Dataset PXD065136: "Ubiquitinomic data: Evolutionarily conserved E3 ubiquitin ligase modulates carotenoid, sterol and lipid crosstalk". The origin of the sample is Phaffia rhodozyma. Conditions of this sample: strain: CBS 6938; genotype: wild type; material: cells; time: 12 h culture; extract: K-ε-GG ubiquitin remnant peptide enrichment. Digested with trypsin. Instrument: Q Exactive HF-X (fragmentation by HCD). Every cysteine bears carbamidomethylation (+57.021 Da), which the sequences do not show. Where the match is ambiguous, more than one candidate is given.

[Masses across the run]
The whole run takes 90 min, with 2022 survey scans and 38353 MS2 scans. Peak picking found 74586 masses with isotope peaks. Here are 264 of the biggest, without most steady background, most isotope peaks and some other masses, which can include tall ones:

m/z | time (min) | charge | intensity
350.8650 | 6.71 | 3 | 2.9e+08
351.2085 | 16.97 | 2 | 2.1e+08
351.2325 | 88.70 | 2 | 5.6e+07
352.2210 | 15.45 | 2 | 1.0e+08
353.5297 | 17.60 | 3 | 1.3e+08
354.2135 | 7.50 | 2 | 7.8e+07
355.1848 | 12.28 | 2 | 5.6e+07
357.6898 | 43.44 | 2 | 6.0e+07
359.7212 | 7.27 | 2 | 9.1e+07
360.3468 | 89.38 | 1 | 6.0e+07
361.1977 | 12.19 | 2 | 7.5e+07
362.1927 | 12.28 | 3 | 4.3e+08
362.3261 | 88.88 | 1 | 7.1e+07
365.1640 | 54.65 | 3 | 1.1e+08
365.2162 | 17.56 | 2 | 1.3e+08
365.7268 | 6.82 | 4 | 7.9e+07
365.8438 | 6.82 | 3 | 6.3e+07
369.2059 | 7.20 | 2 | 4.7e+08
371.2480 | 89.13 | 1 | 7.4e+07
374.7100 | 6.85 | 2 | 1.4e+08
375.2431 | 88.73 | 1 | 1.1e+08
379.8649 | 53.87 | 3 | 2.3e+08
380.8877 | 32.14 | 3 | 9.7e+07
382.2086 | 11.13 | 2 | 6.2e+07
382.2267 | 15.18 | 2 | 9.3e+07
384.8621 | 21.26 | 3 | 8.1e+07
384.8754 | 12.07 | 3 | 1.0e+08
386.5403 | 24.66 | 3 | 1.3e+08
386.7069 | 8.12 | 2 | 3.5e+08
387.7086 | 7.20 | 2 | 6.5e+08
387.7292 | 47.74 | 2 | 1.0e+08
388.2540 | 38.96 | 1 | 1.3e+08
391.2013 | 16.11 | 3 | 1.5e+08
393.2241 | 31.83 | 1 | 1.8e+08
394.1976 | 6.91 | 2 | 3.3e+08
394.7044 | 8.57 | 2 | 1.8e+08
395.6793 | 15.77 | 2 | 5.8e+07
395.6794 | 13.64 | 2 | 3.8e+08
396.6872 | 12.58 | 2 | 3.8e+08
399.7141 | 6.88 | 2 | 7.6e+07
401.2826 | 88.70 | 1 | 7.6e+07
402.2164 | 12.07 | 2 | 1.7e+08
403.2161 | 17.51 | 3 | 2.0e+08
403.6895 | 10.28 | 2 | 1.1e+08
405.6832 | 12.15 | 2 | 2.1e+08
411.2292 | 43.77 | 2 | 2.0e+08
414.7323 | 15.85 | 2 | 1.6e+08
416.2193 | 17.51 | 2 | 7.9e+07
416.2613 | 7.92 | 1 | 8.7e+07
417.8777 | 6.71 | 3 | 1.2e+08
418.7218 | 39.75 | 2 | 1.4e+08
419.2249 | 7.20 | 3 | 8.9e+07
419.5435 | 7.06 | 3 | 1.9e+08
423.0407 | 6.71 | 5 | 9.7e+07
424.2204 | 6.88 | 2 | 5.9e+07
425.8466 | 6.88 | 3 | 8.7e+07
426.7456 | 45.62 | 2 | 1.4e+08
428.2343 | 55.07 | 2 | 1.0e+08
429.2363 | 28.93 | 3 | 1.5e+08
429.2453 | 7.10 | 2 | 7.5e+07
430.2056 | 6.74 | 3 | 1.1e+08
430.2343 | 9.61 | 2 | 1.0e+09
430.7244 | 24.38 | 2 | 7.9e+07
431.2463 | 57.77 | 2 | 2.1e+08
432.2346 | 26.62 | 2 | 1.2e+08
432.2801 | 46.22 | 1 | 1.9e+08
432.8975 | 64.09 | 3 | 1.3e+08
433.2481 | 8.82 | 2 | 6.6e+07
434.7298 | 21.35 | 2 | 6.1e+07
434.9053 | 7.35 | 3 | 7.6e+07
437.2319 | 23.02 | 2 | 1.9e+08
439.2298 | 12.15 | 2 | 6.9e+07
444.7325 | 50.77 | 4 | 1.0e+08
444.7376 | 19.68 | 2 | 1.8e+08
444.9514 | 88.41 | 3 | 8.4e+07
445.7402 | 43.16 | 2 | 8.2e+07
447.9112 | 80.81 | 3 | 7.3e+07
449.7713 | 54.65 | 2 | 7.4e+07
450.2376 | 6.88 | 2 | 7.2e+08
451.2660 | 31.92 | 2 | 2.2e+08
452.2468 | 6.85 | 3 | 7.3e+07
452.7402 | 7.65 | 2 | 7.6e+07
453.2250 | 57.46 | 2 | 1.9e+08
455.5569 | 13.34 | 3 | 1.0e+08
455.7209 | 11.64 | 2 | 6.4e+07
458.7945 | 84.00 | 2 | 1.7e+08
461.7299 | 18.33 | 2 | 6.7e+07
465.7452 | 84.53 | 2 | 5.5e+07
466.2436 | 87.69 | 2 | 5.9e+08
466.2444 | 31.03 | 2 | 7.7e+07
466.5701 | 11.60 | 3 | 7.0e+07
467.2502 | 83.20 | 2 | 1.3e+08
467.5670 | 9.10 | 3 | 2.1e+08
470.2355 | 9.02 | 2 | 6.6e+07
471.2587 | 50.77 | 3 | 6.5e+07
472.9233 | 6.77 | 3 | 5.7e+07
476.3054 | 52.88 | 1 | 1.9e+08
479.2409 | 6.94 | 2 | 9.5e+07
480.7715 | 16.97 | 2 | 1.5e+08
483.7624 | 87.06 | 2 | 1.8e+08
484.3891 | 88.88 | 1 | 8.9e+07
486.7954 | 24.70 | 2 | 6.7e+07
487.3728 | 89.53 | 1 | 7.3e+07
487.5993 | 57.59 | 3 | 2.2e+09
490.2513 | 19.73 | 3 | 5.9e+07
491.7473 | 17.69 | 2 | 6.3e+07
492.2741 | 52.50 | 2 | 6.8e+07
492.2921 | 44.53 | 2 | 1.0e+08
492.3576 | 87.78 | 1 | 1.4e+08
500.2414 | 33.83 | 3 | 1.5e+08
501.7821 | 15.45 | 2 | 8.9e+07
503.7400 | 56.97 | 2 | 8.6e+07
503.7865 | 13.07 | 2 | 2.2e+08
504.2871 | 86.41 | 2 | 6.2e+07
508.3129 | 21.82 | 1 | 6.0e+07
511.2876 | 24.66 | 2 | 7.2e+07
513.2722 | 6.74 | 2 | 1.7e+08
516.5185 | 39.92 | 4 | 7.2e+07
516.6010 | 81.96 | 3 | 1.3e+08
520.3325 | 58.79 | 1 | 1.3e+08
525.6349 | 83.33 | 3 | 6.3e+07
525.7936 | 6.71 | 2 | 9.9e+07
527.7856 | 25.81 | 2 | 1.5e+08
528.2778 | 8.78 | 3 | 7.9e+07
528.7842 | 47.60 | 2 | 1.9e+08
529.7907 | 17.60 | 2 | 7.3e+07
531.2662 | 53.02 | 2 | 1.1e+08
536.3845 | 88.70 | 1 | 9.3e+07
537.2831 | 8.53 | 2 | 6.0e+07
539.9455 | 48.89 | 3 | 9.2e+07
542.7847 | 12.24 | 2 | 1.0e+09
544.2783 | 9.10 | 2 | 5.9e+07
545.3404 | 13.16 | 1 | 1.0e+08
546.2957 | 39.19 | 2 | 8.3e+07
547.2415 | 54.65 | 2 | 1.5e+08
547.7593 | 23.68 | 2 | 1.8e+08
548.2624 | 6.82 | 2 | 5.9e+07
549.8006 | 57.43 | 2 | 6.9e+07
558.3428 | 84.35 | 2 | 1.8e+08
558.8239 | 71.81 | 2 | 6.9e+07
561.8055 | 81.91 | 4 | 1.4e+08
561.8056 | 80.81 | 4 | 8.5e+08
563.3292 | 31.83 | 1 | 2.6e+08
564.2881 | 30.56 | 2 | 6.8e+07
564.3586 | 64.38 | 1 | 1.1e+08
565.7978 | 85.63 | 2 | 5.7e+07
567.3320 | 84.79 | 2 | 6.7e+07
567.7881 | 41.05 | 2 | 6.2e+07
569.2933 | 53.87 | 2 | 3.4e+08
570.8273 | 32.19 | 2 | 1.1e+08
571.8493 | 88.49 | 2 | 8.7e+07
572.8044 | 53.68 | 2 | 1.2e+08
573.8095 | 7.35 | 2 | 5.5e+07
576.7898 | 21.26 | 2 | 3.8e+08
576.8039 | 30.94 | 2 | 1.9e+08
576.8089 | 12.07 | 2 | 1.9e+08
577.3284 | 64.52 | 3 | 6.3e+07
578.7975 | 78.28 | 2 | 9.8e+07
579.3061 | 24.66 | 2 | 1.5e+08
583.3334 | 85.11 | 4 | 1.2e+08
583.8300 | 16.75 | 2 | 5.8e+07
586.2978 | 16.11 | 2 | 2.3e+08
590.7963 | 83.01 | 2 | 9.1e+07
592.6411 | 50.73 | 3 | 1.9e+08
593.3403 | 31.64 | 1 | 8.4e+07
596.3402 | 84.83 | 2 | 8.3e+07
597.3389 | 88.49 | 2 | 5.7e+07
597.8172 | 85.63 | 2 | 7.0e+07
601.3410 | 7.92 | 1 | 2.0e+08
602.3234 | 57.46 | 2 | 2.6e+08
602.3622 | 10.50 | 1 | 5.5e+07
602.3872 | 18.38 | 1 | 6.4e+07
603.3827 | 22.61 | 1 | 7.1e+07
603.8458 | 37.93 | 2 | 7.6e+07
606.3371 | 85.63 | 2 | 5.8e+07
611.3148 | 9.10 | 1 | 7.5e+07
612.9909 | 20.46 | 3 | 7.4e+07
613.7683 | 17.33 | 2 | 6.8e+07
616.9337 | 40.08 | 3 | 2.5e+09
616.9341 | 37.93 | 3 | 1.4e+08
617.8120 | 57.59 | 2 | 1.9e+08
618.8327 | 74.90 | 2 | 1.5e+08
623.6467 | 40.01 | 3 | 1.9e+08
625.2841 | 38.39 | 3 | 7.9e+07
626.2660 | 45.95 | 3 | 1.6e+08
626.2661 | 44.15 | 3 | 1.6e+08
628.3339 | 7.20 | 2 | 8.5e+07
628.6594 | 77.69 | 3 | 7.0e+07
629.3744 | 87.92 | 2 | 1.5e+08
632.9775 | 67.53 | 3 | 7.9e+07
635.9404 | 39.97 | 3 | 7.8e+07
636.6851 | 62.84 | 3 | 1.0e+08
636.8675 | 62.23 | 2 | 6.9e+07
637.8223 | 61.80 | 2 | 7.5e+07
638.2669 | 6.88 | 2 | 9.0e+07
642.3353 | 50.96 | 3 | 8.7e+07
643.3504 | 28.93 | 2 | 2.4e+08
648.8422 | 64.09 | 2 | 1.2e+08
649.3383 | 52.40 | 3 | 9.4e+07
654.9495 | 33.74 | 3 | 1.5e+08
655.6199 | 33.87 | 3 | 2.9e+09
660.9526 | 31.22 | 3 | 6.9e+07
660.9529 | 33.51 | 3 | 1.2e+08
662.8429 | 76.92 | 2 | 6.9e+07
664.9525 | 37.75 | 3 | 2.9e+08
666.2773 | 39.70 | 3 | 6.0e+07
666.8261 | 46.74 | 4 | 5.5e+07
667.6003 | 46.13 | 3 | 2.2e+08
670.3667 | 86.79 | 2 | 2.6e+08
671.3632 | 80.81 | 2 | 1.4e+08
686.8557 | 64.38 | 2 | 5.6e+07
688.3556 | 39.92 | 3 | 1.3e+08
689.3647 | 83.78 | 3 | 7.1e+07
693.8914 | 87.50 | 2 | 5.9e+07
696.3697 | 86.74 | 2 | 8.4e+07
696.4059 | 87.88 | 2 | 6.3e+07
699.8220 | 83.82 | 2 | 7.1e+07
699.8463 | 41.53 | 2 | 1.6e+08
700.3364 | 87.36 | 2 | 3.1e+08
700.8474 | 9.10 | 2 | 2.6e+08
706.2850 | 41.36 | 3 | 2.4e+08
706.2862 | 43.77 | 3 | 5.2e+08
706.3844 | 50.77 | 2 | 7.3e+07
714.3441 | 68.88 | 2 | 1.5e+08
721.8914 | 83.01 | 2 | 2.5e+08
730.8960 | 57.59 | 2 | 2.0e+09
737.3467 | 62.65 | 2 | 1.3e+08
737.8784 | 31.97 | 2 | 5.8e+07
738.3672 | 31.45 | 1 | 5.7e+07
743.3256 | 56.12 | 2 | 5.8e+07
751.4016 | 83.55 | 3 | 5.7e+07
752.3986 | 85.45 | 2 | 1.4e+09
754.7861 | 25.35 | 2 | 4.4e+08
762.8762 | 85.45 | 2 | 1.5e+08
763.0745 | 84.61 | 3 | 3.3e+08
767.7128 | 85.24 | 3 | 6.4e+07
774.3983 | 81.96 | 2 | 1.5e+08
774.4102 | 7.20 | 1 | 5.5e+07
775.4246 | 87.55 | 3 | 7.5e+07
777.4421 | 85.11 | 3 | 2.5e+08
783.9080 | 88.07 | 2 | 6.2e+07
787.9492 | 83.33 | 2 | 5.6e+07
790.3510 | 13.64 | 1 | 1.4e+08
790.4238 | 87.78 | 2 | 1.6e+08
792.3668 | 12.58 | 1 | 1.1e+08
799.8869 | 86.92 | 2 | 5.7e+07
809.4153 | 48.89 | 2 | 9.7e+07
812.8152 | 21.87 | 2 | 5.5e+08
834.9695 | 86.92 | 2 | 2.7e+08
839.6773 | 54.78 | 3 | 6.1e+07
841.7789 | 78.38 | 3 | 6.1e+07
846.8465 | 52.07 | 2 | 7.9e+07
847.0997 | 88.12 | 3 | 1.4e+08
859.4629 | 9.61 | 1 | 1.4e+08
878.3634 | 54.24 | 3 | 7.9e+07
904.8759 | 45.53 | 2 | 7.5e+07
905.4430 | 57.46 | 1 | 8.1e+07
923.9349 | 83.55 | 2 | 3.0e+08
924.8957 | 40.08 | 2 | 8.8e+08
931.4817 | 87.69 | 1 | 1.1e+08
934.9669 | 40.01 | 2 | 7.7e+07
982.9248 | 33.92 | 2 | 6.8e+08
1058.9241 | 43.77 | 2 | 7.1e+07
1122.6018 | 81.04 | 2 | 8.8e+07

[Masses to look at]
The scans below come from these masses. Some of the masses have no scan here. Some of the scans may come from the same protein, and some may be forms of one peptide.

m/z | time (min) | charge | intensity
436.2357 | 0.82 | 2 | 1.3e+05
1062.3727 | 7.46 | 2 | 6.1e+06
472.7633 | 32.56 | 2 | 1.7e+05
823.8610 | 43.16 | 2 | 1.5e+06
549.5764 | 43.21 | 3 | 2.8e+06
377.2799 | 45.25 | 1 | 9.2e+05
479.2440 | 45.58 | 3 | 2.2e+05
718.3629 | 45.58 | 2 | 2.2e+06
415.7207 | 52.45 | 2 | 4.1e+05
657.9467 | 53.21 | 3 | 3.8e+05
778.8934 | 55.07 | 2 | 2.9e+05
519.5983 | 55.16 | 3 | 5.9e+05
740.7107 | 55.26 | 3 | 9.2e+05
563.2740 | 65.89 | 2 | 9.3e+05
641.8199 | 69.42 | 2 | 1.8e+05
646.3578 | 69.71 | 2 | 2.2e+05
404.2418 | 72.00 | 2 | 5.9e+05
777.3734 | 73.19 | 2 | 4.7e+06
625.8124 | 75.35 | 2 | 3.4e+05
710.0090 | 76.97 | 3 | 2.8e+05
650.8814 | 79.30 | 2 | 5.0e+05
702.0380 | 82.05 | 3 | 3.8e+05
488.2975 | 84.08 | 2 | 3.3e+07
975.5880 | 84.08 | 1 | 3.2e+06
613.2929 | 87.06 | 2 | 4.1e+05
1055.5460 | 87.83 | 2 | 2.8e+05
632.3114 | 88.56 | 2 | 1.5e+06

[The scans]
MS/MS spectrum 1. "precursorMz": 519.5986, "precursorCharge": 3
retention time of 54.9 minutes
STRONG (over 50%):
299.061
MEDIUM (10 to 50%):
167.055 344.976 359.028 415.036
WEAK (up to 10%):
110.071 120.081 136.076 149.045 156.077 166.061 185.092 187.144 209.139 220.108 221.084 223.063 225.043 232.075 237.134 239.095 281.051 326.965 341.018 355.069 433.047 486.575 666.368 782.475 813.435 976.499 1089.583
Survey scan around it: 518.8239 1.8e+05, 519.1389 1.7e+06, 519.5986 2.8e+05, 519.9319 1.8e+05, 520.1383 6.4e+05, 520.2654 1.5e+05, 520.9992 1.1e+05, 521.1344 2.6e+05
Peptide: VHACLYFVRPTGH
Reliability: strong
Competing matches: none in contention
Protein: Probable cdc12-septin (A0A0F7SNR8, Phaffia rhodozyma)
Matched peaks: 110.071 = imm. H, 120.081 = imm. F, 136.076 = imm. Y, 156.077 = y1, 209.139 = a2, 237.134 = b2, 486.575 = y12(3+), 666.368 = y6, 813.435 = y7, 976.499 = y8, 1089.583 = y9

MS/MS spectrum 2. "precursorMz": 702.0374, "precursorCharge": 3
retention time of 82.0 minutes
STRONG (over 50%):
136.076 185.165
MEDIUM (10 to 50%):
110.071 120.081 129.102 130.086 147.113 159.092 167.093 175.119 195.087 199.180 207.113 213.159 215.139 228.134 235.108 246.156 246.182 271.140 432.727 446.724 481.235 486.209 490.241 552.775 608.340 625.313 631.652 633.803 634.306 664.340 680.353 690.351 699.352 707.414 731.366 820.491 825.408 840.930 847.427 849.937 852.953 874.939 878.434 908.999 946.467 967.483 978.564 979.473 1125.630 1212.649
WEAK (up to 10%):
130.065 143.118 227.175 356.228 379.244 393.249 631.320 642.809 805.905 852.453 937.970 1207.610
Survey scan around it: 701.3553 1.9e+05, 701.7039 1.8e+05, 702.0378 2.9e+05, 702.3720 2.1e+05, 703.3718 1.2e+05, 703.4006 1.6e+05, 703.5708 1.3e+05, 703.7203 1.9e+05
Peptide: LVGHYQGHSFGTLVNTFVK
Reliability: very strong
Competing matches: none in contention
Protein: 1,4-benzoquinone reductase-like (A0A0F7SUQ2, Phaffia rhodozyma)
Matched peaks: 110.071 = imm. H, 120.081 = imm. F, 129.102 = y1-H2O, 130.086 = y1-NH3, 136.076 = imm. Y, 147.113 = y1, 167.093 = int(GH-CO), 185.165 = a2, 195.087 = int(GH), 207.113 = int(SF-CO), 213.159 = b2, 215.139 = int(TL), 235.108 = int(SF), 246.182 = y2, 393.249 = y3, 446.724 = b8(2+), 481.235 = b9-H2O(2+), 486.209 = int(GHYQ), 490.241 = b9(2+), 608.340 = y5, 631.320 = y17(3+), 631.652 = y17(3+) isotope, 633.803 = b12-H2O(2+), 634.306 = b12-H2O(2+) isotope, 642.809 = b12(2+), 664.340 = y18(3+), 680.353 = b6-H2O, 690.351 = b13-H2O(2+), 699.352 = b13(2+), 707.414 = y6, 805.905 = b15(2+), 820.491 = y7, 840.930 = y15-NH3(2+), 847.427 = b16-H2O(2+), 937.970 = y17-NH3(2+), 946.467 = y17(2+), 978.564 = y9, 979.473 = b9, 1125.630 = y10

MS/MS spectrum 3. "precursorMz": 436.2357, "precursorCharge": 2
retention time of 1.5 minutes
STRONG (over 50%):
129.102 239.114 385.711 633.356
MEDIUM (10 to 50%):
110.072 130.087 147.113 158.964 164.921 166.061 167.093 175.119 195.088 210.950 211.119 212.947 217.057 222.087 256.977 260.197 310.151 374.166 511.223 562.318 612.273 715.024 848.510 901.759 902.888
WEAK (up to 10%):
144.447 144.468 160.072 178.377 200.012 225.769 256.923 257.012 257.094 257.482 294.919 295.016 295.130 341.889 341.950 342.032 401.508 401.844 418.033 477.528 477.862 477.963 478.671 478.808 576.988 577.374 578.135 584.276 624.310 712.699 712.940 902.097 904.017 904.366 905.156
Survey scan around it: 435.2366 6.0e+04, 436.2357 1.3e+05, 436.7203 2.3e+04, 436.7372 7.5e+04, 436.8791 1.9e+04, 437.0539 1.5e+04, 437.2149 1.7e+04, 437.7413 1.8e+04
Peptide: THASSGALK
Reliability: very strong
Competing matches: none in contention
Protein: tRNA (guanine(26)-N(2))-dimethyltransferase (A0A0F7SSZ5, Phaffia rhodozyma)
Matched peaks: 110.072 = imm. H, 129.102 = y1-H2O, 130.087 = y1-NH3, 147.113 = y1, 211.119 = a2, 239.114 = b2, 260.197 = y2, 310.151 = b3, 385.711 = y8(2+), 562.318 = y6, 584.276 = a7, 612.273 = b7, 633.356 = y7

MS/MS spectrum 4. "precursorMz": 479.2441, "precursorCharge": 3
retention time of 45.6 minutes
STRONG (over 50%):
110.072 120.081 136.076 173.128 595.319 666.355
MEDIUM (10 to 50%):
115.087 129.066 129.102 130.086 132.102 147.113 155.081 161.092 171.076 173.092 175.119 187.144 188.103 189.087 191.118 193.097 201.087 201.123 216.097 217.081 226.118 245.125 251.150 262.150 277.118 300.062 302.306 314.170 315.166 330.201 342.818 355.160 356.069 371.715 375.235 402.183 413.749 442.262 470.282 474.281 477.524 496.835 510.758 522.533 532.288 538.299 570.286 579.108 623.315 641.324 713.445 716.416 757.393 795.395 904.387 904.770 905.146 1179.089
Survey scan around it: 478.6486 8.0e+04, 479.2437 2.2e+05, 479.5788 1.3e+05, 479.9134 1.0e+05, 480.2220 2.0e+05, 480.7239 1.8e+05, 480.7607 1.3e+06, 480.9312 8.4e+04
Peptide: TVNTPGAEAGYISR
Reliability: very strong
Competing matches: none in contention
Protein: FAD-dependent oxidoreductase (A0A0F7SNN7, Phaffia rhodozyma)
Matched peaks: 129.066 = int(GA), 136.076 = imm. Y, 155.081 = int(PG), 173.092 = int(AE-CO), 173.128 = a2, 175.119 = y1, 188.103 = int(NT-CO), 201.087 = int(AE), 201.123 = b2, 216.097 = int(NT), 226.118 = int(PGA), 245.125 = y2-NH3, 262.150 = y2, 315.166 = b3, 355.160 = int(PGAE), 375.235 = y3, 510.758 = y10(2+), 538.299 = y4, 570.286 = b6, 595.319 = y5, 623.315 = b7-H2O, 641.324 = b7, 666.355 = y6, 795.395 = y7

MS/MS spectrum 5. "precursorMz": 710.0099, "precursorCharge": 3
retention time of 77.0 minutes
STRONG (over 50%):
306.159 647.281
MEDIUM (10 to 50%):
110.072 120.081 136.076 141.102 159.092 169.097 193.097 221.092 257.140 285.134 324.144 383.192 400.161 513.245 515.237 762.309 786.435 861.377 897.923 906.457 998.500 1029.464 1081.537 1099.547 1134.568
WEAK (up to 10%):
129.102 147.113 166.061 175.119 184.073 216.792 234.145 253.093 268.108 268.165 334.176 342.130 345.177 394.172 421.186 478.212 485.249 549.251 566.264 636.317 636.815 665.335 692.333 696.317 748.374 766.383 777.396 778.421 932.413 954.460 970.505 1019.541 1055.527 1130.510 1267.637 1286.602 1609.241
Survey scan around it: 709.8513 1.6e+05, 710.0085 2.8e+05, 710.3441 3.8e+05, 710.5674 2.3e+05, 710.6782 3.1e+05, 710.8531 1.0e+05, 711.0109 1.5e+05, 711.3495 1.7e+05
Peptide: GYISNLGHGVTPAVDPEDMR
Reliability: very strong
Competing matches: none in contention
Protein: Uroporphyrinogen decarboxylase (A0A0F7ST90, Phaffia rhodozyma)
Matched peaks: 110.072 = imm. H, 136.076 = imm. Y, 141.102 = int(PA-CO), 169.097 = int(PA), 175.119 = y1, 193.097 = a2, 221.092 = b2, 268.165 = int(PAV), 306.159 = y2, 324.144 = y5(2+), 334.176 = b3, 342.130 = int(DPE), 383.192 = int(PAVD), 421.186 = y3, 515.237 = y9(2+), 647.281 = y5, 762.309 = y6, 861.377 = y7, 897.923 = y17(2+), 932.413 = y8, 954.460 = y18(2+), 970.505 = a10, 998.500 = b10, 1029.464 = y9, 1081.537 = b11-H2O, 1099.547 = b11, 1130.510 = y10, 1267.637 = b13, 1286.602 = y12

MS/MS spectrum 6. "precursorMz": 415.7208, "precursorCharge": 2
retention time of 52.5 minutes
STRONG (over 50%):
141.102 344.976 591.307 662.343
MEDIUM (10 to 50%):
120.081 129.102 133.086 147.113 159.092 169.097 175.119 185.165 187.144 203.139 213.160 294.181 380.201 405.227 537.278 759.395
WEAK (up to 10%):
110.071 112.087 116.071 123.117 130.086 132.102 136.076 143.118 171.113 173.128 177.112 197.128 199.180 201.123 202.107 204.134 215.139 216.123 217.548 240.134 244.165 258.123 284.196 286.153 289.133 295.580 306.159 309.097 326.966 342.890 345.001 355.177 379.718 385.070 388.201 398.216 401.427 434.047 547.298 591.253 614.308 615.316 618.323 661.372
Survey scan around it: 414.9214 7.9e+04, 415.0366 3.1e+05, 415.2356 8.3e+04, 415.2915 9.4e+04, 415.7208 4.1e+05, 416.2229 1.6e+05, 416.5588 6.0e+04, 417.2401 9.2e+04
Peptide: APAWVMR
Reliability: very strong
Competing matches: none in contention
Protein: Uroporphyrinogen decarboxylase (A0A0F7ST90, Phaffia rhodozyma)
Matched peaks: 112.087 = imm. R-NH3, 141.102 = a2, 159.092 = imm. W, 169.097 = b2, 175.119 = y1, 240.134 = b3, 258.123 = int(AW), 286.153 = int(WV), 289.133 = y2-NH3, 306.159 = y2, 355.177 = int(PAW), 380.201 = y6(2+), 388.201 = y3-NH3, 405.227 = y3, 591.307 = y4, 662.343 = y5, 759.395 = y6

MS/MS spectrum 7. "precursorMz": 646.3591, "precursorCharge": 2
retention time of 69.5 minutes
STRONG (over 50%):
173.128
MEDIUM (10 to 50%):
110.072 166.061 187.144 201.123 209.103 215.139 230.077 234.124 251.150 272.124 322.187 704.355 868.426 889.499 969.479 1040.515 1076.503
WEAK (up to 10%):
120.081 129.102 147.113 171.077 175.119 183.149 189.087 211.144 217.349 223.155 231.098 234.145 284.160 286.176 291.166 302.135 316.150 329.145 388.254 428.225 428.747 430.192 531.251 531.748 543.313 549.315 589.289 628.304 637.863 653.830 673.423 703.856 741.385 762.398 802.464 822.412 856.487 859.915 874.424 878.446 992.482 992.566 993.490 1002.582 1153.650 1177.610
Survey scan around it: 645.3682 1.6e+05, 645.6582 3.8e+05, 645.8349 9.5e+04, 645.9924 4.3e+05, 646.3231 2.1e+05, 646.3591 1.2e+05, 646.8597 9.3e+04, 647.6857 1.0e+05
Peptide: TSTLSESVVAGLK
Reliability: strong
Competing matches: none in contention
Protein: 1,4-benzoquinone reductase-like (A0A0F7SUQ2, Phaffia rhodozyma)
Matched peaks: 129.102 = y1-H2O, 147.113 = y1, 171.077 = b2-H2O, 189.087 = b2, 272.124 = b3-H2O, 388.254 = y4, 543.313 = y11-H2O(2+), 673.423 = y7, 802.464 = y8, 889.499 = y9, 1002.582 = y10

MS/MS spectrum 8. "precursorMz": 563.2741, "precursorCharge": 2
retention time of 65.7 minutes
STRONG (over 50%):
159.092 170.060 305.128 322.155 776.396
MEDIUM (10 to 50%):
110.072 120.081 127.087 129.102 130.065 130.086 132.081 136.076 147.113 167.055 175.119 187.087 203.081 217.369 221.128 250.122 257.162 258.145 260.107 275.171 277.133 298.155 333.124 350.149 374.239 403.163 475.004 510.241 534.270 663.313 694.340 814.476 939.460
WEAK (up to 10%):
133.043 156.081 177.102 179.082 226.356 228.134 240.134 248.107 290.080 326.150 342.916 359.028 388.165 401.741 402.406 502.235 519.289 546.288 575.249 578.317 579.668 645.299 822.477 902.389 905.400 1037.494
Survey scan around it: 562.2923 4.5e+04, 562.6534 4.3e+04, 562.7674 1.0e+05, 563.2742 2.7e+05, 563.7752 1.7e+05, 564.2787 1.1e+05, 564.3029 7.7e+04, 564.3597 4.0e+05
Peptide: WYLECVQK
Reliability: very strong
Competing matches: none in contention
Protein: Uroporphyrinogen decarboxylase (A0A0F7ST90, Phaffia rhodozyma)
Matched peaks: 129.102 = y1-H2O, 130.086 = y1-NH3, 133.043 = imm. C(cam), 136.076 = imm. Y, 147.113 = y1, 159.092 = imm. W, 228.134 = int(VQ), 257.162 = y2-H2O, 258.145 = y2-NH3, 260.107 = int(CV), 275.171 = y2, 290.080 = int(EC), 322.155 = a2, 350.149 = b2, 374.239 = y3, 388.165 = int(CVQ), 403.163 = int(LEC), 502.235 = int(LECV), 534.270 = y4, 645.299 = y5-H2O, 663.313 = y5, 776.396 = y6, 939.460 = y7

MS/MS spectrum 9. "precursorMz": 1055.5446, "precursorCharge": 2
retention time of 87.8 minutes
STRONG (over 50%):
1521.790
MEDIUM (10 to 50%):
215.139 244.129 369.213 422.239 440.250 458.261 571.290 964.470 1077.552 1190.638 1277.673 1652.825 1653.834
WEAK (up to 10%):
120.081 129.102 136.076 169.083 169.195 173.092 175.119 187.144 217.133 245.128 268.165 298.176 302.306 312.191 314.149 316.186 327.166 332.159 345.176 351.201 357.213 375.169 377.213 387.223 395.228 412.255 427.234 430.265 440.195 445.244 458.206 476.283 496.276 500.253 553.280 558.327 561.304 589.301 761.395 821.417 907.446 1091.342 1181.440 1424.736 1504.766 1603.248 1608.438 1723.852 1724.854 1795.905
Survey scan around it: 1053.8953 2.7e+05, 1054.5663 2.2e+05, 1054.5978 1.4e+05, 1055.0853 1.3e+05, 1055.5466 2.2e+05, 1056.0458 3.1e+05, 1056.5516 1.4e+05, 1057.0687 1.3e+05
Peptide: TLTAAMPFSIIGSTQDVTTR
Reliability: very strong
Competing matches: none in contention
Protein: Probable cdc12-septin (A0A0F7SNR8, Phaffia rhodozyma)
Matched peaks: 120.081 = imm. F, 173.092 = int(TA), 175.119 = y1, 187.144 = a2, 215.139 = b2, 217.133 = int(PF-CO), 244.129 = int(TAA), 245.128 = int(PF), 298.176 = b3-H2O, 314.149 = int(PFS-H2O), 316.186 = b3, 332.159 = int(PFS), 357.213 = int(LTAA), 369.213 = b4-H2O, 375.169 = int(TAAM), 377.213 = y3, 387.223 = b4, 430.265 = a5, 440.250 = b5-H2O, 445.244 = int(PFSI), 458.261 = b5, 476.283 = y4, 558.327 = int(PFSII), 561.304 = a6, 571.290 = b6-H2O, 589.301 = b6, 761.395 = y14(2+), 907.446 = y8, 964.470 = y9, 1077.552 = y10, 1190.638 = y11, 1277.673 = y12, 1424.736 = y13, 1504.766 = y14-NH3, 1521.790 = y14, 1652.825 = y15, 1653.834 = y15 isotope, 1723.852 = y16, 1724.854 = y16 isotope

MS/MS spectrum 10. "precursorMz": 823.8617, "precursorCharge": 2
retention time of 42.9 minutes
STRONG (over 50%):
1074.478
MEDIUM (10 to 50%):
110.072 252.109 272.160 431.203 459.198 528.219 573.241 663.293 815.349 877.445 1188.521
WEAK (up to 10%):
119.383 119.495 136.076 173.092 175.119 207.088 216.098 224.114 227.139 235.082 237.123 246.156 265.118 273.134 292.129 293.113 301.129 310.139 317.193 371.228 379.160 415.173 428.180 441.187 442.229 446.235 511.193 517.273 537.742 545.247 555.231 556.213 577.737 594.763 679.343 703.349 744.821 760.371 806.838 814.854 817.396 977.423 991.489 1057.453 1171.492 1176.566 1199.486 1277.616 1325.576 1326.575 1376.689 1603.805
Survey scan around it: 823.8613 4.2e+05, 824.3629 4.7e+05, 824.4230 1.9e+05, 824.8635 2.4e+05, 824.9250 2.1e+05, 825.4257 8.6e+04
Peptide: TGYHNPCGGWAEAAR
Reliability: very strong
Competing matches: none in contention
Protein: FAD-dependent oxidoreductase (A0A0F7SNN7, Phaffia rhodozyma)
Matched peaks: 110.072 = imm. H, 136.076 = imm. Y, 175.119 = y1, 224.114 = int(HN-CO), 246.156 = y2, 252.109 = int(HN), 273.134 = int(YH-CO), 301.129 = int(YH), 317.193 = y3, 415.173 = int(YHN), 431.203 = a4, 441.187 = b4-H2O, 446.235 = y4, 459.198 = b4, 517.273 = y5, 537.742 = y10(2+), 545.247 = a5, 555.231 = b5-H2O, 556.213 = b5-NH3, 573.241 = b5, 594.763 = y11(2+), 663.293 = y12(2+), 703.349 = y6, 744.821 = y13(2+), 760.371 = y7, 814.854 = parent-H2O(2+), 815.349 = parent-NH3(2+), 817.396 = y8, 977.423 = y9, 1057.453 = y10-NH3, 1074.478 = y10, 1171.492 = y11-NH3, 1188.521 = y11, 1325.576 = y12, 1326.575 = y12 isotope

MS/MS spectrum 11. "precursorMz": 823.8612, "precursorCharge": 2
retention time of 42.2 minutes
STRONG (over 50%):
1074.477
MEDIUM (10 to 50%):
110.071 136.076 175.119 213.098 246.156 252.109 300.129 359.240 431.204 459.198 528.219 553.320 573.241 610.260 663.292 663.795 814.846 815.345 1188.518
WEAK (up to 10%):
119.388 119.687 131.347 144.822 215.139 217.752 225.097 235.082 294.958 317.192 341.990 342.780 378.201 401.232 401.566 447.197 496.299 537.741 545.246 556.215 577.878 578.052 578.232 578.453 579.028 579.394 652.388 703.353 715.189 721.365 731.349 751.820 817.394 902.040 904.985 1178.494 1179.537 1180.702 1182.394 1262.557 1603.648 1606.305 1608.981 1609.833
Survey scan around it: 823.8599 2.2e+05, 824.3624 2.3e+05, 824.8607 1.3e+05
Same precursor as scan 10. Recurring here: that scan's y2, y3, y6, y8, y10, y10(2+), y11 and y12(2+).
Peptide: TGYHNPCGGWAEAAR
Reliability: very strong
Competing matches: none in contention
Protein: FAD-dependent oxidoreductase (A0A0F7SNN7, Phaffia rhodozyma)
Matched peaks: 110.071 = imm. H, 136.076 = imm. Y, 175.119 = y1, 246.156 = y2, 252.109 = int(HN), 317.192 = y3, 431.204 = a4, 459.198 = b4, 537.741 = y10(2+), 545.246 = a5, 556.215 = b5-NH3, 573.241 = b5, 663.292 = y12(2+), 663.795 = y12(2+) isotope, 703.353 = y6, 814.846 = parent-H2O(2+), 815.345 = parent-NH3(2+), 817.394 = y8, 1074.477 = y10, 1188.518 = y11

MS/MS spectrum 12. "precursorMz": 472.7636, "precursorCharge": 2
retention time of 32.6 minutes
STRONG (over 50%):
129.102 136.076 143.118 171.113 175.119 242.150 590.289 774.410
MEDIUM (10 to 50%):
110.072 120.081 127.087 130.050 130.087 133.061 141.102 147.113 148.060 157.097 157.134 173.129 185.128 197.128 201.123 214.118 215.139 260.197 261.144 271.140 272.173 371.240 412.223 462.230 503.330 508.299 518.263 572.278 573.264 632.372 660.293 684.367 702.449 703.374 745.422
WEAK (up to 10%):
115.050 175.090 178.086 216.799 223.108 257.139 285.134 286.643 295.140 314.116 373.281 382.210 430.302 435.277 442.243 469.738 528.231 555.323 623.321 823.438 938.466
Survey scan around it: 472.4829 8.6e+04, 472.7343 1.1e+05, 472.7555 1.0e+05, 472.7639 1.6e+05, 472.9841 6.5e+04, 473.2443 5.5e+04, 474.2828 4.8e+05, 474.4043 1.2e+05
Peptide: GLAIQSAER
Reliability: moderate
Competing matches: none in contention
Protein: tRNA (guanine(26)-N(2))-dimethyltransferase (A0A0F7SSZ5, Phaffia rhodozyma), if the peptide is right
Matched peaks: 143.118 = a2, 171.113 = b2, 175.119 = y1, 223.108 = y4-NH3(2+), 242.150 = b3, 286.643 = y5-H2O(2+), 462.230 = y4, 572.278 = y5-H2O, 573.264 = y5-NH3, 590.289 = y5, 703.374 = y6, 774.410 = y7

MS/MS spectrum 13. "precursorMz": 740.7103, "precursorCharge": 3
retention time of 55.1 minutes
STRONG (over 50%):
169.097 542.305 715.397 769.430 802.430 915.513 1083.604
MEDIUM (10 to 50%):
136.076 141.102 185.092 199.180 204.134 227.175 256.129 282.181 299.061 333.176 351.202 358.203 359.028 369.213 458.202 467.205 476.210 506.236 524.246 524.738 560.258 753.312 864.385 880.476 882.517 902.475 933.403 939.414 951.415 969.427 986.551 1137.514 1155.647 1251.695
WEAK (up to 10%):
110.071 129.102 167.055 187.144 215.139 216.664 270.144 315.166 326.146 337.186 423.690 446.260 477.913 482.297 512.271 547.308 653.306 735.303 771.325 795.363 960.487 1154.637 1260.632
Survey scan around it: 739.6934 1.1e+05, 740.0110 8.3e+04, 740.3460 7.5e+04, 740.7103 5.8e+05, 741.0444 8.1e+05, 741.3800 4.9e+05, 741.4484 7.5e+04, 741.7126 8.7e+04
Peptide: TPHSTPSSSSPAPALSPATIEGK
Reliability: very strong
Competing matches: none in contention
Protein: Thioredoxin-like fold (A0A0F7STX0, Phaffia rhodozyma)
Matched peaks: 110.071 = imm. H, 129.102 = y1-H2O, 141.102 = int(PA-CO), 169.097 = int(PA), 185.092 = int(PS), 187.144 = int(TI-CO), 204.134 = y2, 215.139 = int(TI), 256.129 = int(SPA), 270.144 = int(PAT), 282.181 = int(PAL), 315.166 = y3-H2O, 326.146 = int(HST), 333.176 = y3, 337.186 = int(PAPA), 358.203 = y7(2+), 369.213 = int(PALS), 446.260 = y4, 476.210 = b10-H2O(2+), 506.236 = b5-H2O, 512.271 = int(PATIE), 524.246 = b5, 524.738 = b11-H2O(2+), 542.305 = y11(2+), 547.308 = y5, 560.258 = b12-H2O(2+), 653.306 = b14(2+), 715.397 = y7, 795.363 = b8, 802.430 = y8, 864.385 = b9-H2O, 915.513 = y9, 951.415 = b10-H2O, 969.427 = b10, 986.551 = y10, 1083.604 = y11, 1137.514 = b12, 1154.637 = y12, 1251.695 = y13

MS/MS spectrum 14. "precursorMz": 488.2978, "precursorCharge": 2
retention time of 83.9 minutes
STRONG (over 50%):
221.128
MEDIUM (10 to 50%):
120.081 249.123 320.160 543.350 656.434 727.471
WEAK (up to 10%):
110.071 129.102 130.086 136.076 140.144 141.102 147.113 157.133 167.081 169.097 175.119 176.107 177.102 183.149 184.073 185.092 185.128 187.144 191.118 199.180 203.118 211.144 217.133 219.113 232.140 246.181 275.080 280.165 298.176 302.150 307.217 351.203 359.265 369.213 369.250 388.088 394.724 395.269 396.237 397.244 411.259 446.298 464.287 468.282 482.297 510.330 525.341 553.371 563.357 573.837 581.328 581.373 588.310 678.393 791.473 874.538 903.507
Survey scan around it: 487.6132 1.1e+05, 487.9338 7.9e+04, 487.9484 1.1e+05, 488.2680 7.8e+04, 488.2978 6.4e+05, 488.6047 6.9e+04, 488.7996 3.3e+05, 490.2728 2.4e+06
Peptide: TFALPSLVK
Reliability: very strong
Competing matches: none in contention
Protein: Uroporphyrinogen decarboxylase (A0A0F7ST90, Phaffia rhodozyma)
Matched peaks: 120.081 = imm. F, 129.102 = y1-H2O, 130.086 = y1-NH3, 147.113 = y1, 157.133 = int(AL-CO), 167.081 = int(PS-H2O), 183.149 = int(LP-CO), 185.092 = int(PS), 185.128 = int(AL), 191.118 = int(FA-CO), 211.144 = int(LP), 219.113 = int(FA), 221.128 = a2, 246.181 = y2, 249.123 = b2, 280.165 = int(LPS-H2O), 298.176 = int(LPS), 302.150 = b3-H2O, 320.160 = b3, 359.265 = y3, 369.213 = int(ALPS), 397.244 = int(PSLV), 411.259 = int(LPSL), 446.298 = y4, 525.341 = y5-H2O, 543.350 = y5, 656.434 = y6, 727.471 = y7, 874.538 = y8

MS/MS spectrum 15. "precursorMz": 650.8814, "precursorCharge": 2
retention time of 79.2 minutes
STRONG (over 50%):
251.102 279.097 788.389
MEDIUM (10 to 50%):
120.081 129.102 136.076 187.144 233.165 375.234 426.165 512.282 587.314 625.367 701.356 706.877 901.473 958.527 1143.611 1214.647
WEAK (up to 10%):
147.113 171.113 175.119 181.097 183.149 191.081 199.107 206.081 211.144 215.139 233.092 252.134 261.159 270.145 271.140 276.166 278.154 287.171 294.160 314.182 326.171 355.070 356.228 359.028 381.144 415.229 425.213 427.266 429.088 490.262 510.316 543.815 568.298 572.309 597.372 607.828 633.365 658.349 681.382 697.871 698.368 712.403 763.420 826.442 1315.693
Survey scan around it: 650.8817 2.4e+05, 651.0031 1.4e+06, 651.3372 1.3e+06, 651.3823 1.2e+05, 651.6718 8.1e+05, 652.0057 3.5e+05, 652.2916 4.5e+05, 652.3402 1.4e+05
Peptide: TLKPLDIEIMK
Reliability: weak
Competing matches: none in contention
Protein: Probable cdc12-septin (A0A0F7SNR8, Phaffia rhodozyma), if the peptide is right
Matched peaks: 129.102 = y1-H2O, 147.113 = y1, 187.144 = a2, 215.139 = b2, 278.154 = y2, 543.815 = y9(2+), 633.365 = y5, 958.527 = y8

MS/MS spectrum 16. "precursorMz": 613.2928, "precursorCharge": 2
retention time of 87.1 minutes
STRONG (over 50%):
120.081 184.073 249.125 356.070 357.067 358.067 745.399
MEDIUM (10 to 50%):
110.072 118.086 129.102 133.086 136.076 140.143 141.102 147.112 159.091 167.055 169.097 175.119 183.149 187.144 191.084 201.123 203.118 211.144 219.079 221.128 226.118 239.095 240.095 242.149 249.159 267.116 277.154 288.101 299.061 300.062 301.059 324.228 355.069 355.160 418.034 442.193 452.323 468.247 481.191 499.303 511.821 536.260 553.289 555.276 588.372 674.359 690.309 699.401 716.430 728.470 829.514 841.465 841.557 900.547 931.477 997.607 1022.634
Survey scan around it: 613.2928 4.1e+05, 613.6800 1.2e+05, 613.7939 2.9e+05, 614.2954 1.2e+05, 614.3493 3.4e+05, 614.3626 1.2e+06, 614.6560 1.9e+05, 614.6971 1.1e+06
Peptide: M(+15.99)FWAAWIER
Reliability: weak
Competing matches: none in contention
Protein: Thioredoxin-like fold (A0A0F7STX0, Phaffia rhodozyma), if the peptide is right
Matched peaks: 120.081 = imm. F, 159.091 = imm. W, 175.119 = y1, 267.116 = a2, 481.191 = b3, 674.359 = y5, 745.399 = y6, 931.477 = y7

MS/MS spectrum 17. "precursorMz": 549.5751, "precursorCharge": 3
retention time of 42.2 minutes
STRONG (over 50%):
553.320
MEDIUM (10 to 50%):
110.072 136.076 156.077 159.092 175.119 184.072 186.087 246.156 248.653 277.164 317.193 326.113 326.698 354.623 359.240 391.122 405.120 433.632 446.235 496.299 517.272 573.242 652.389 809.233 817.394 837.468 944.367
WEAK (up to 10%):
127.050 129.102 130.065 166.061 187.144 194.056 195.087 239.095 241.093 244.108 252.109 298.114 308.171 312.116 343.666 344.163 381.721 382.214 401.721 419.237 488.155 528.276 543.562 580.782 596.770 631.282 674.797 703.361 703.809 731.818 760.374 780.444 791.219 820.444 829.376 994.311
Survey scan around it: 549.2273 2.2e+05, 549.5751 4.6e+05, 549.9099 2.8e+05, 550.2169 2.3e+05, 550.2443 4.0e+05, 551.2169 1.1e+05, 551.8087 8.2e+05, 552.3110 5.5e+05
Same neutral mass as scan 11, at another charge and at about the same time. The peaks in common include that scan's b5, y1, y2, y3 and y8.
Peptide: TGYHNPCGGWAEAAR
Reliability: very strong
Competing matches: none in contention
Protein: FAD-dependent oxidoreductase (A0A0F7SNN7, Phaffia rhodozyma)
Matched peaks: 110.072 = imm. H, 136.076 = imm. Y, 159.092 = imm. W, 175.119 = y1, 246.156 = y2, 317.193 = y3, 343.666 = y6-NH3(2+), 446.235 = y4, 517.272 = y5, 573.242 = b5, 760.374 = y7, 817.394 = y8, 944.367 = b9

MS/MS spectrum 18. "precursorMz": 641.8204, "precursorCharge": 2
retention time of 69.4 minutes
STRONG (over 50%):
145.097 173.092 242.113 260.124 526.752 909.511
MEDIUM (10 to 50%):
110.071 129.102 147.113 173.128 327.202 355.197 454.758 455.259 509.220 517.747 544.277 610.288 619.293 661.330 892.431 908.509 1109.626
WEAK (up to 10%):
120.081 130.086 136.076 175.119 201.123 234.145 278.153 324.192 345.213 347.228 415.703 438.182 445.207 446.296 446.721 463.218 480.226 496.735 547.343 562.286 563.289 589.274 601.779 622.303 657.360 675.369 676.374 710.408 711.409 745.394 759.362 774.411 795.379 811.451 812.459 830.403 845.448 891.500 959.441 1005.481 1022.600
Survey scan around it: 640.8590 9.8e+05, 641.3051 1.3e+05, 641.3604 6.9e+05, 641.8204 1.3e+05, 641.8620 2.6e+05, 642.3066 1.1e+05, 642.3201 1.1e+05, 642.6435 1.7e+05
Peptide: (-17.03)-QLVEAHIACMK
Reliability: strong
Competing matches: none in contention
Protein: Cox17-domain-containing protein (A0A0F7SF25, Phaffia rhodozyma)
Matched peaks: 110.071 = imm. H, 129.102 = y1-H2O, 130.086 = y1-NH3, 147.113 = y1, 278.153 = y2, 324.192 = b3, 415.703 = y7(2+), 438.182 = y3, 480.226 = y8(2+), 509.220 = y4, 622.303 = y5, 661.330 = b6, 759.362 = y6, 774.411 = b7, 830.403 = y7, 845.448 = b8, 959.441 = y8, 1005.481 = b9
Likely co-fragmented peptide: TASLPTYTVLSK, charge 2, m/z 640.86; its peaks: 173.092 = b2, 234.145 = y2, 260.124 = b3, 347.228 = y3, 446.296 = y4, 547.343 = y5, 710.408 = y6, 811.451 = y7, 908.509 = y8

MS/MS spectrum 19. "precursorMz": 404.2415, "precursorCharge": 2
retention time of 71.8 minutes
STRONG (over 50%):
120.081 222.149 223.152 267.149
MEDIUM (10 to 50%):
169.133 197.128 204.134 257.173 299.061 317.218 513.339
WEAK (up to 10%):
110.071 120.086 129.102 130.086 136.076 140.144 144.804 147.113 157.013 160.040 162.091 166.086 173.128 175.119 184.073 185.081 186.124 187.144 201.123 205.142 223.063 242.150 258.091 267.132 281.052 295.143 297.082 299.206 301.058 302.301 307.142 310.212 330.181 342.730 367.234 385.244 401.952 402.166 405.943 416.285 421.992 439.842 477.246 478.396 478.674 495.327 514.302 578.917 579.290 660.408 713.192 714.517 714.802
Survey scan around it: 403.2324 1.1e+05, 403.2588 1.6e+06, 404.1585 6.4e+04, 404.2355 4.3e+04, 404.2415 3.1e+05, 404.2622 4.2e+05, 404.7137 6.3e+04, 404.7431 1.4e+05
Peptide: FFPVIGK
Reliability: very strong
Competing matches: none in contention
Protein: FAD-dependent oxidoreductase (A0A0F7SNN7, Phaffia rhodozyma)
Matched peaks: 120.081 = imm. F, 129.102 = y1-H2O, 130.086 = y1-NH3, 147.113 = y1, 169.133 = int(PV-CO), 186.124 = y2-H2O, 197.128 = int(PV), 204.134 = y2, 257.173 = y5(2+), 267.149 = a2, 295.143 = b2, 299.206 = y3-H2O, 310.212 = int(PVI), 317.218 = y3, 367.234 = int(PVIG), 416.285 = y4, 513.339 = y5, 660.408 = y6

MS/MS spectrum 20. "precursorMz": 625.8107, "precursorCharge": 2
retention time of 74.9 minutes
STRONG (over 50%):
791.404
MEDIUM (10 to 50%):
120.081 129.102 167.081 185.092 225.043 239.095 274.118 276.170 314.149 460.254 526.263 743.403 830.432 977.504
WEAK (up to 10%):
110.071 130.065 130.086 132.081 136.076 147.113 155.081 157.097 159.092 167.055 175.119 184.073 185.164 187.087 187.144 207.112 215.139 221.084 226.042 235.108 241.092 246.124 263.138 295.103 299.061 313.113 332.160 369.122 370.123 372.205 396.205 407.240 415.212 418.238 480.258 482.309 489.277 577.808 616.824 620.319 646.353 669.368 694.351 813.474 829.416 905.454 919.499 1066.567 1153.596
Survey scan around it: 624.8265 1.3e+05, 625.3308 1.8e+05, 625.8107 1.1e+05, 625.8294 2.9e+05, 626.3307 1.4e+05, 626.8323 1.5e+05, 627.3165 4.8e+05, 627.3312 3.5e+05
Peptide: SWFSPPTSVSR
Reliability: very strong
Competing matches: none in contention
Protein: Uncharacterized conserved protein BC10 (Implicated in bladder cancer in humans) (A0A0F7SFR7, Phaffia rhodozyma)
Matched peaks: 120.081 = imm. F, 159.092 = imm. W, 175.119 = y1, 246.124 = a2, 274.118 = b2, 372.205 = y7(2+), 646.353 = y6, 743.403 = y7, 830.432 = y8, 977.504 = y9

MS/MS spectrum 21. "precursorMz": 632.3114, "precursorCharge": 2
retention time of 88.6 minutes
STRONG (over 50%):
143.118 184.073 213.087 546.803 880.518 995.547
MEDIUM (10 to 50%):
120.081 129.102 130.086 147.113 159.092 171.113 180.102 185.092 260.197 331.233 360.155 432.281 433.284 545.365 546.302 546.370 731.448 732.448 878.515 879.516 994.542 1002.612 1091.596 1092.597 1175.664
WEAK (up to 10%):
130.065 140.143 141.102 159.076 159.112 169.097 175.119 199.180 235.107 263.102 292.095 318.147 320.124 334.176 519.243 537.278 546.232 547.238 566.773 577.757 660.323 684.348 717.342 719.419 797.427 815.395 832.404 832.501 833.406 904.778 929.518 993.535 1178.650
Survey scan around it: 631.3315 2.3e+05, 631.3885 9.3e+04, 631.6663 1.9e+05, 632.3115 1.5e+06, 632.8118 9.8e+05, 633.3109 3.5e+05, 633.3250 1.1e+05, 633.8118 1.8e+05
Peptide: FDGFLFGFGTR
Reliability: strong
Competing matches: none in contention
Protein: 1,4-benzoquinone reductase-like (A0A0F7SUQ2, Phaffia rhodozyma)
Matched peaks: 120.081 = imm. F, 175.119 = y1, 235.107 = a2, 263.102 = b2, 320.124 = b3, 537.278 = y5, 684.348 = y6, 797.427 = y7

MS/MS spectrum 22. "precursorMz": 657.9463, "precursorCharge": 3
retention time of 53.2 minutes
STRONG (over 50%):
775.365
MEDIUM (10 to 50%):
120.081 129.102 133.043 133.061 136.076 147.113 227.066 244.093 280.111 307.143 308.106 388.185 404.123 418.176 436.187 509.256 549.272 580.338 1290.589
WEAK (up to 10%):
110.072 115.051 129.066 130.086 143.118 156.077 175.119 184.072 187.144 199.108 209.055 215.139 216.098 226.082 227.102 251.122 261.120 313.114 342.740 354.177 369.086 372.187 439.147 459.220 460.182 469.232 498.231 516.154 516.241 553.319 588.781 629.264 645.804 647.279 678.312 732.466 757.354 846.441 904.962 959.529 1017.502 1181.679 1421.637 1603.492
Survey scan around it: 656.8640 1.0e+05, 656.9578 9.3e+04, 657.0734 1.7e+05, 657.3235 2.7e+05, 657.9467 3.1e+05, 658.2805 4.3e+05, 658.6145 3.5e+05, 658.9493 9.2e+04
Peptide: DQCFMGSEK(+114.04)PEIECK
Reliability: very strong
Competing matches: none in contention
Protein: Cox17-domain-containing protein (A0A0F7SF25, Phaffia rhodozyma)
Matched peaks: 120.081 = imm. F, 129.102 = y1-H2O, 130.086 = y1-NH3, 133.043 = imm. C(cam), 147.113 = y1, 199.108 = int(PE-CO), 216.098 = a2, 226.082 = b2-H2O, 227.066 = b2-NH3, 227.102 = int(PE), 244.093 = b2, 280.111 = int(CF-CO), 307.143 = y2, 308.106 = int(CF), 354.177 = int(EK(+114.04)-H2O), 372.187 = int(EK(+114.04)), 388.185 = y6(2+), 404.123 = b3, 418.176 = y3-H2O, 436.187 = y3, 439.147 = int(CFM), 459.220 = int(SEK(+114.04)), 469.232 = int(PEIE), 509.256 = y7(2+), 516.241 = int(GSEK(+114.04)), 549.272 = y4, 645.804 = y10(2+), 678.312 = y5, 757.354 = y6-H2O, 775.365 = y6, 1017.502 = y7, 1290.589 = y10, 1421.637 = y11

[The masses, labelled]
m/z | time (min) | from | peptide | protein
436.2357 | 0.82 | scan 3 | THASSGALK | tRNA (guanine(26)-N(2))-dimethyltransferase (A0A0F7SSZ5)
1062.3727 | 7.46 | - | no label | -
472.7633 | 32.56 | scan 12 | GLAIQSAER (uncertain) | tRNA (guanine(26)-N(2))-dimethyltransferase (A0A0F7SSZ5), if the peptide is right
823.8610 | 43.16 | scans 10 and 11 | TGYHNPCGGWAEAAR | FAD-dependent oxidoreductase (A0A0F7SNN7)
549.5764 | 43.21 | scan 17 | TGYHNPCGGWAEAAR | FAD-dependent oxidoreductase (A0A0F7SNN7)
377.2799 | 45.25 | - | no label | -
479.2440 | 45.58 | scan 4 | TVNTPGAEAGYISR | FAD-dependent oxidoreductase (A0A0F7SNN7)
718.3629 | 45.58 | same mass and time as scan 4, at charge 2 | TVNTPGAEAGYISR | FAD-dependent oxidoreductase (A0A0F7SNN7)
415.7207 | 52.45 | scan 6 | APAWVMR | Uroporphyrinogen decarboxylase (A0A0F7ST90)
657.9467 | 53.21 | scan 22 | DQCFMGSEK(+114.04)PEIECK | Cox17-domain-containing protein (A0A0F7SF25)
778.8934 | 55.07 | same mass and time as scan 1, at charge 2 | VHACLYFVRPTGH | Probable cdc12-septin (A0A0F7SNR8)
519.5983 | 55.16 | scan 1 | VHACLYFVRPTGH | Probable cdc12-septin (A0A0F7SNR8)
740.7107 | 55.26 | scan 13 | TPHSTPSSSSPAPALSPATIEGK | Thioredoxin-like fold (A0A0F7STX0)
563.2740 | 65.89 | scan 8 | WYLECVQK | Uroporphyrinogen decarboxylase (A0A0F7ST90)
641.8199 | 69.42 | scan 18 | (-17.03)-QLVEAHIACMK | Cox17-domain-containing protein (A0A0F7SF25)
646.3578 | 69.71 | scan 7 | TSTLSESVVAGLK | 1,4-benzoquinone reductase-like (A0A0F7SUQ2)
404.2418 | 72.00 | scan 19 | FFPVIGK | FAD-dependent oxidoreductase (A0A0F7SNN7)
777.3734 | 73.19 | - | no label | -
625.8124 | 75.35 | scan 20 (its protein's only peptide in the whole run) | SWFSPPTSVSR | Uncharacterized conserved protein BC10 (Implicated in bladder cancer in humans) (A0A0F7SFR7) (rests on one peptide)
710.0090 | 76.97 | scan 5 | GYISNLGHGVTPAVDPEDMR | Uroporphyrinogen decarboxylase (A0A0F7ST90)
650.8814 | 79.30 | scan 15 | TLKPLDIEIMK (only a guess) | Probable cdc12-septin (A0A0F7SNR8), if the peptide is right
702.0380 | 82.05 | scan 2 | LVGHYQGHSFGTLVNTFVK | 1,4-benzoquinone reductase-like (A0A0F7SUQ2)
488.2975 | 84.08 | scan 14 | TFALPSLVK | Uroporphyrinogen decarboxylase (A0A0F7ST90)
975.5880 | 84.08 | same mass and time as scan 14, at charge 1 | TFALPSLVK | Uroporphyrinogen decarboxylase (A0A0F7ST90)
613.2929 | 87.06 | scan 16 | M(+15.99)FWAAWIER (uncertain) | Thioredoxin-like fold (A0A0F7STX0), if the peptide is right
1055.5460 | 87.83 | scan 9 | TLTAAMPFSIIGSTQDVTTR | Probable cdc12-septin (A0A0F7SNR8)
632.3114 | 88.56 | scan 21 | FDGFLFGFGTR | 1,4-benzoquinone reductase-like (A0A0F7SUQ2)

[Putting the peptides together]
- Scans 1 and 9: 2 peptides of Probable cdc12-septin (A0A0F7SNR8, Phaffia rhodozyma). These scans cover residues 140-152 and 222-241 of its 385 residues. Scan 15 may belong here too.
- Scans 2, 7 and 21: 3 peptides of 1,4-benzoquinone reductase-like (A0A0F7SUQ2, Phaffia rhodozyma). These scans cover residues 16-28, 70-80 and 182-200 of its 204 residues.
- Scans 4, 10, 11, 17 and 19: 3 peptides of FAD-dependent oxidoreductase (A0A0F7SNN7, Phaffia rhodozyma). These scans cover residues 145-159, 298-311 and 373-379 of its 445 residues.
- Scans 5, 6, 8 and 14: 4 peptides of Uroporphyrinogen decarboxylase (A0A0F7ST90, Phaffia rhodozyma). These scans cover residues 30-36, 230-238 and 337-364 of its 369 residues.
- Scans 18 and 22: 2 peptides of Cox17-domain-containing protein (A0A0F7SF25, Phaffia rhodozyma). These scans cover residues 46-71 of its 81 residues.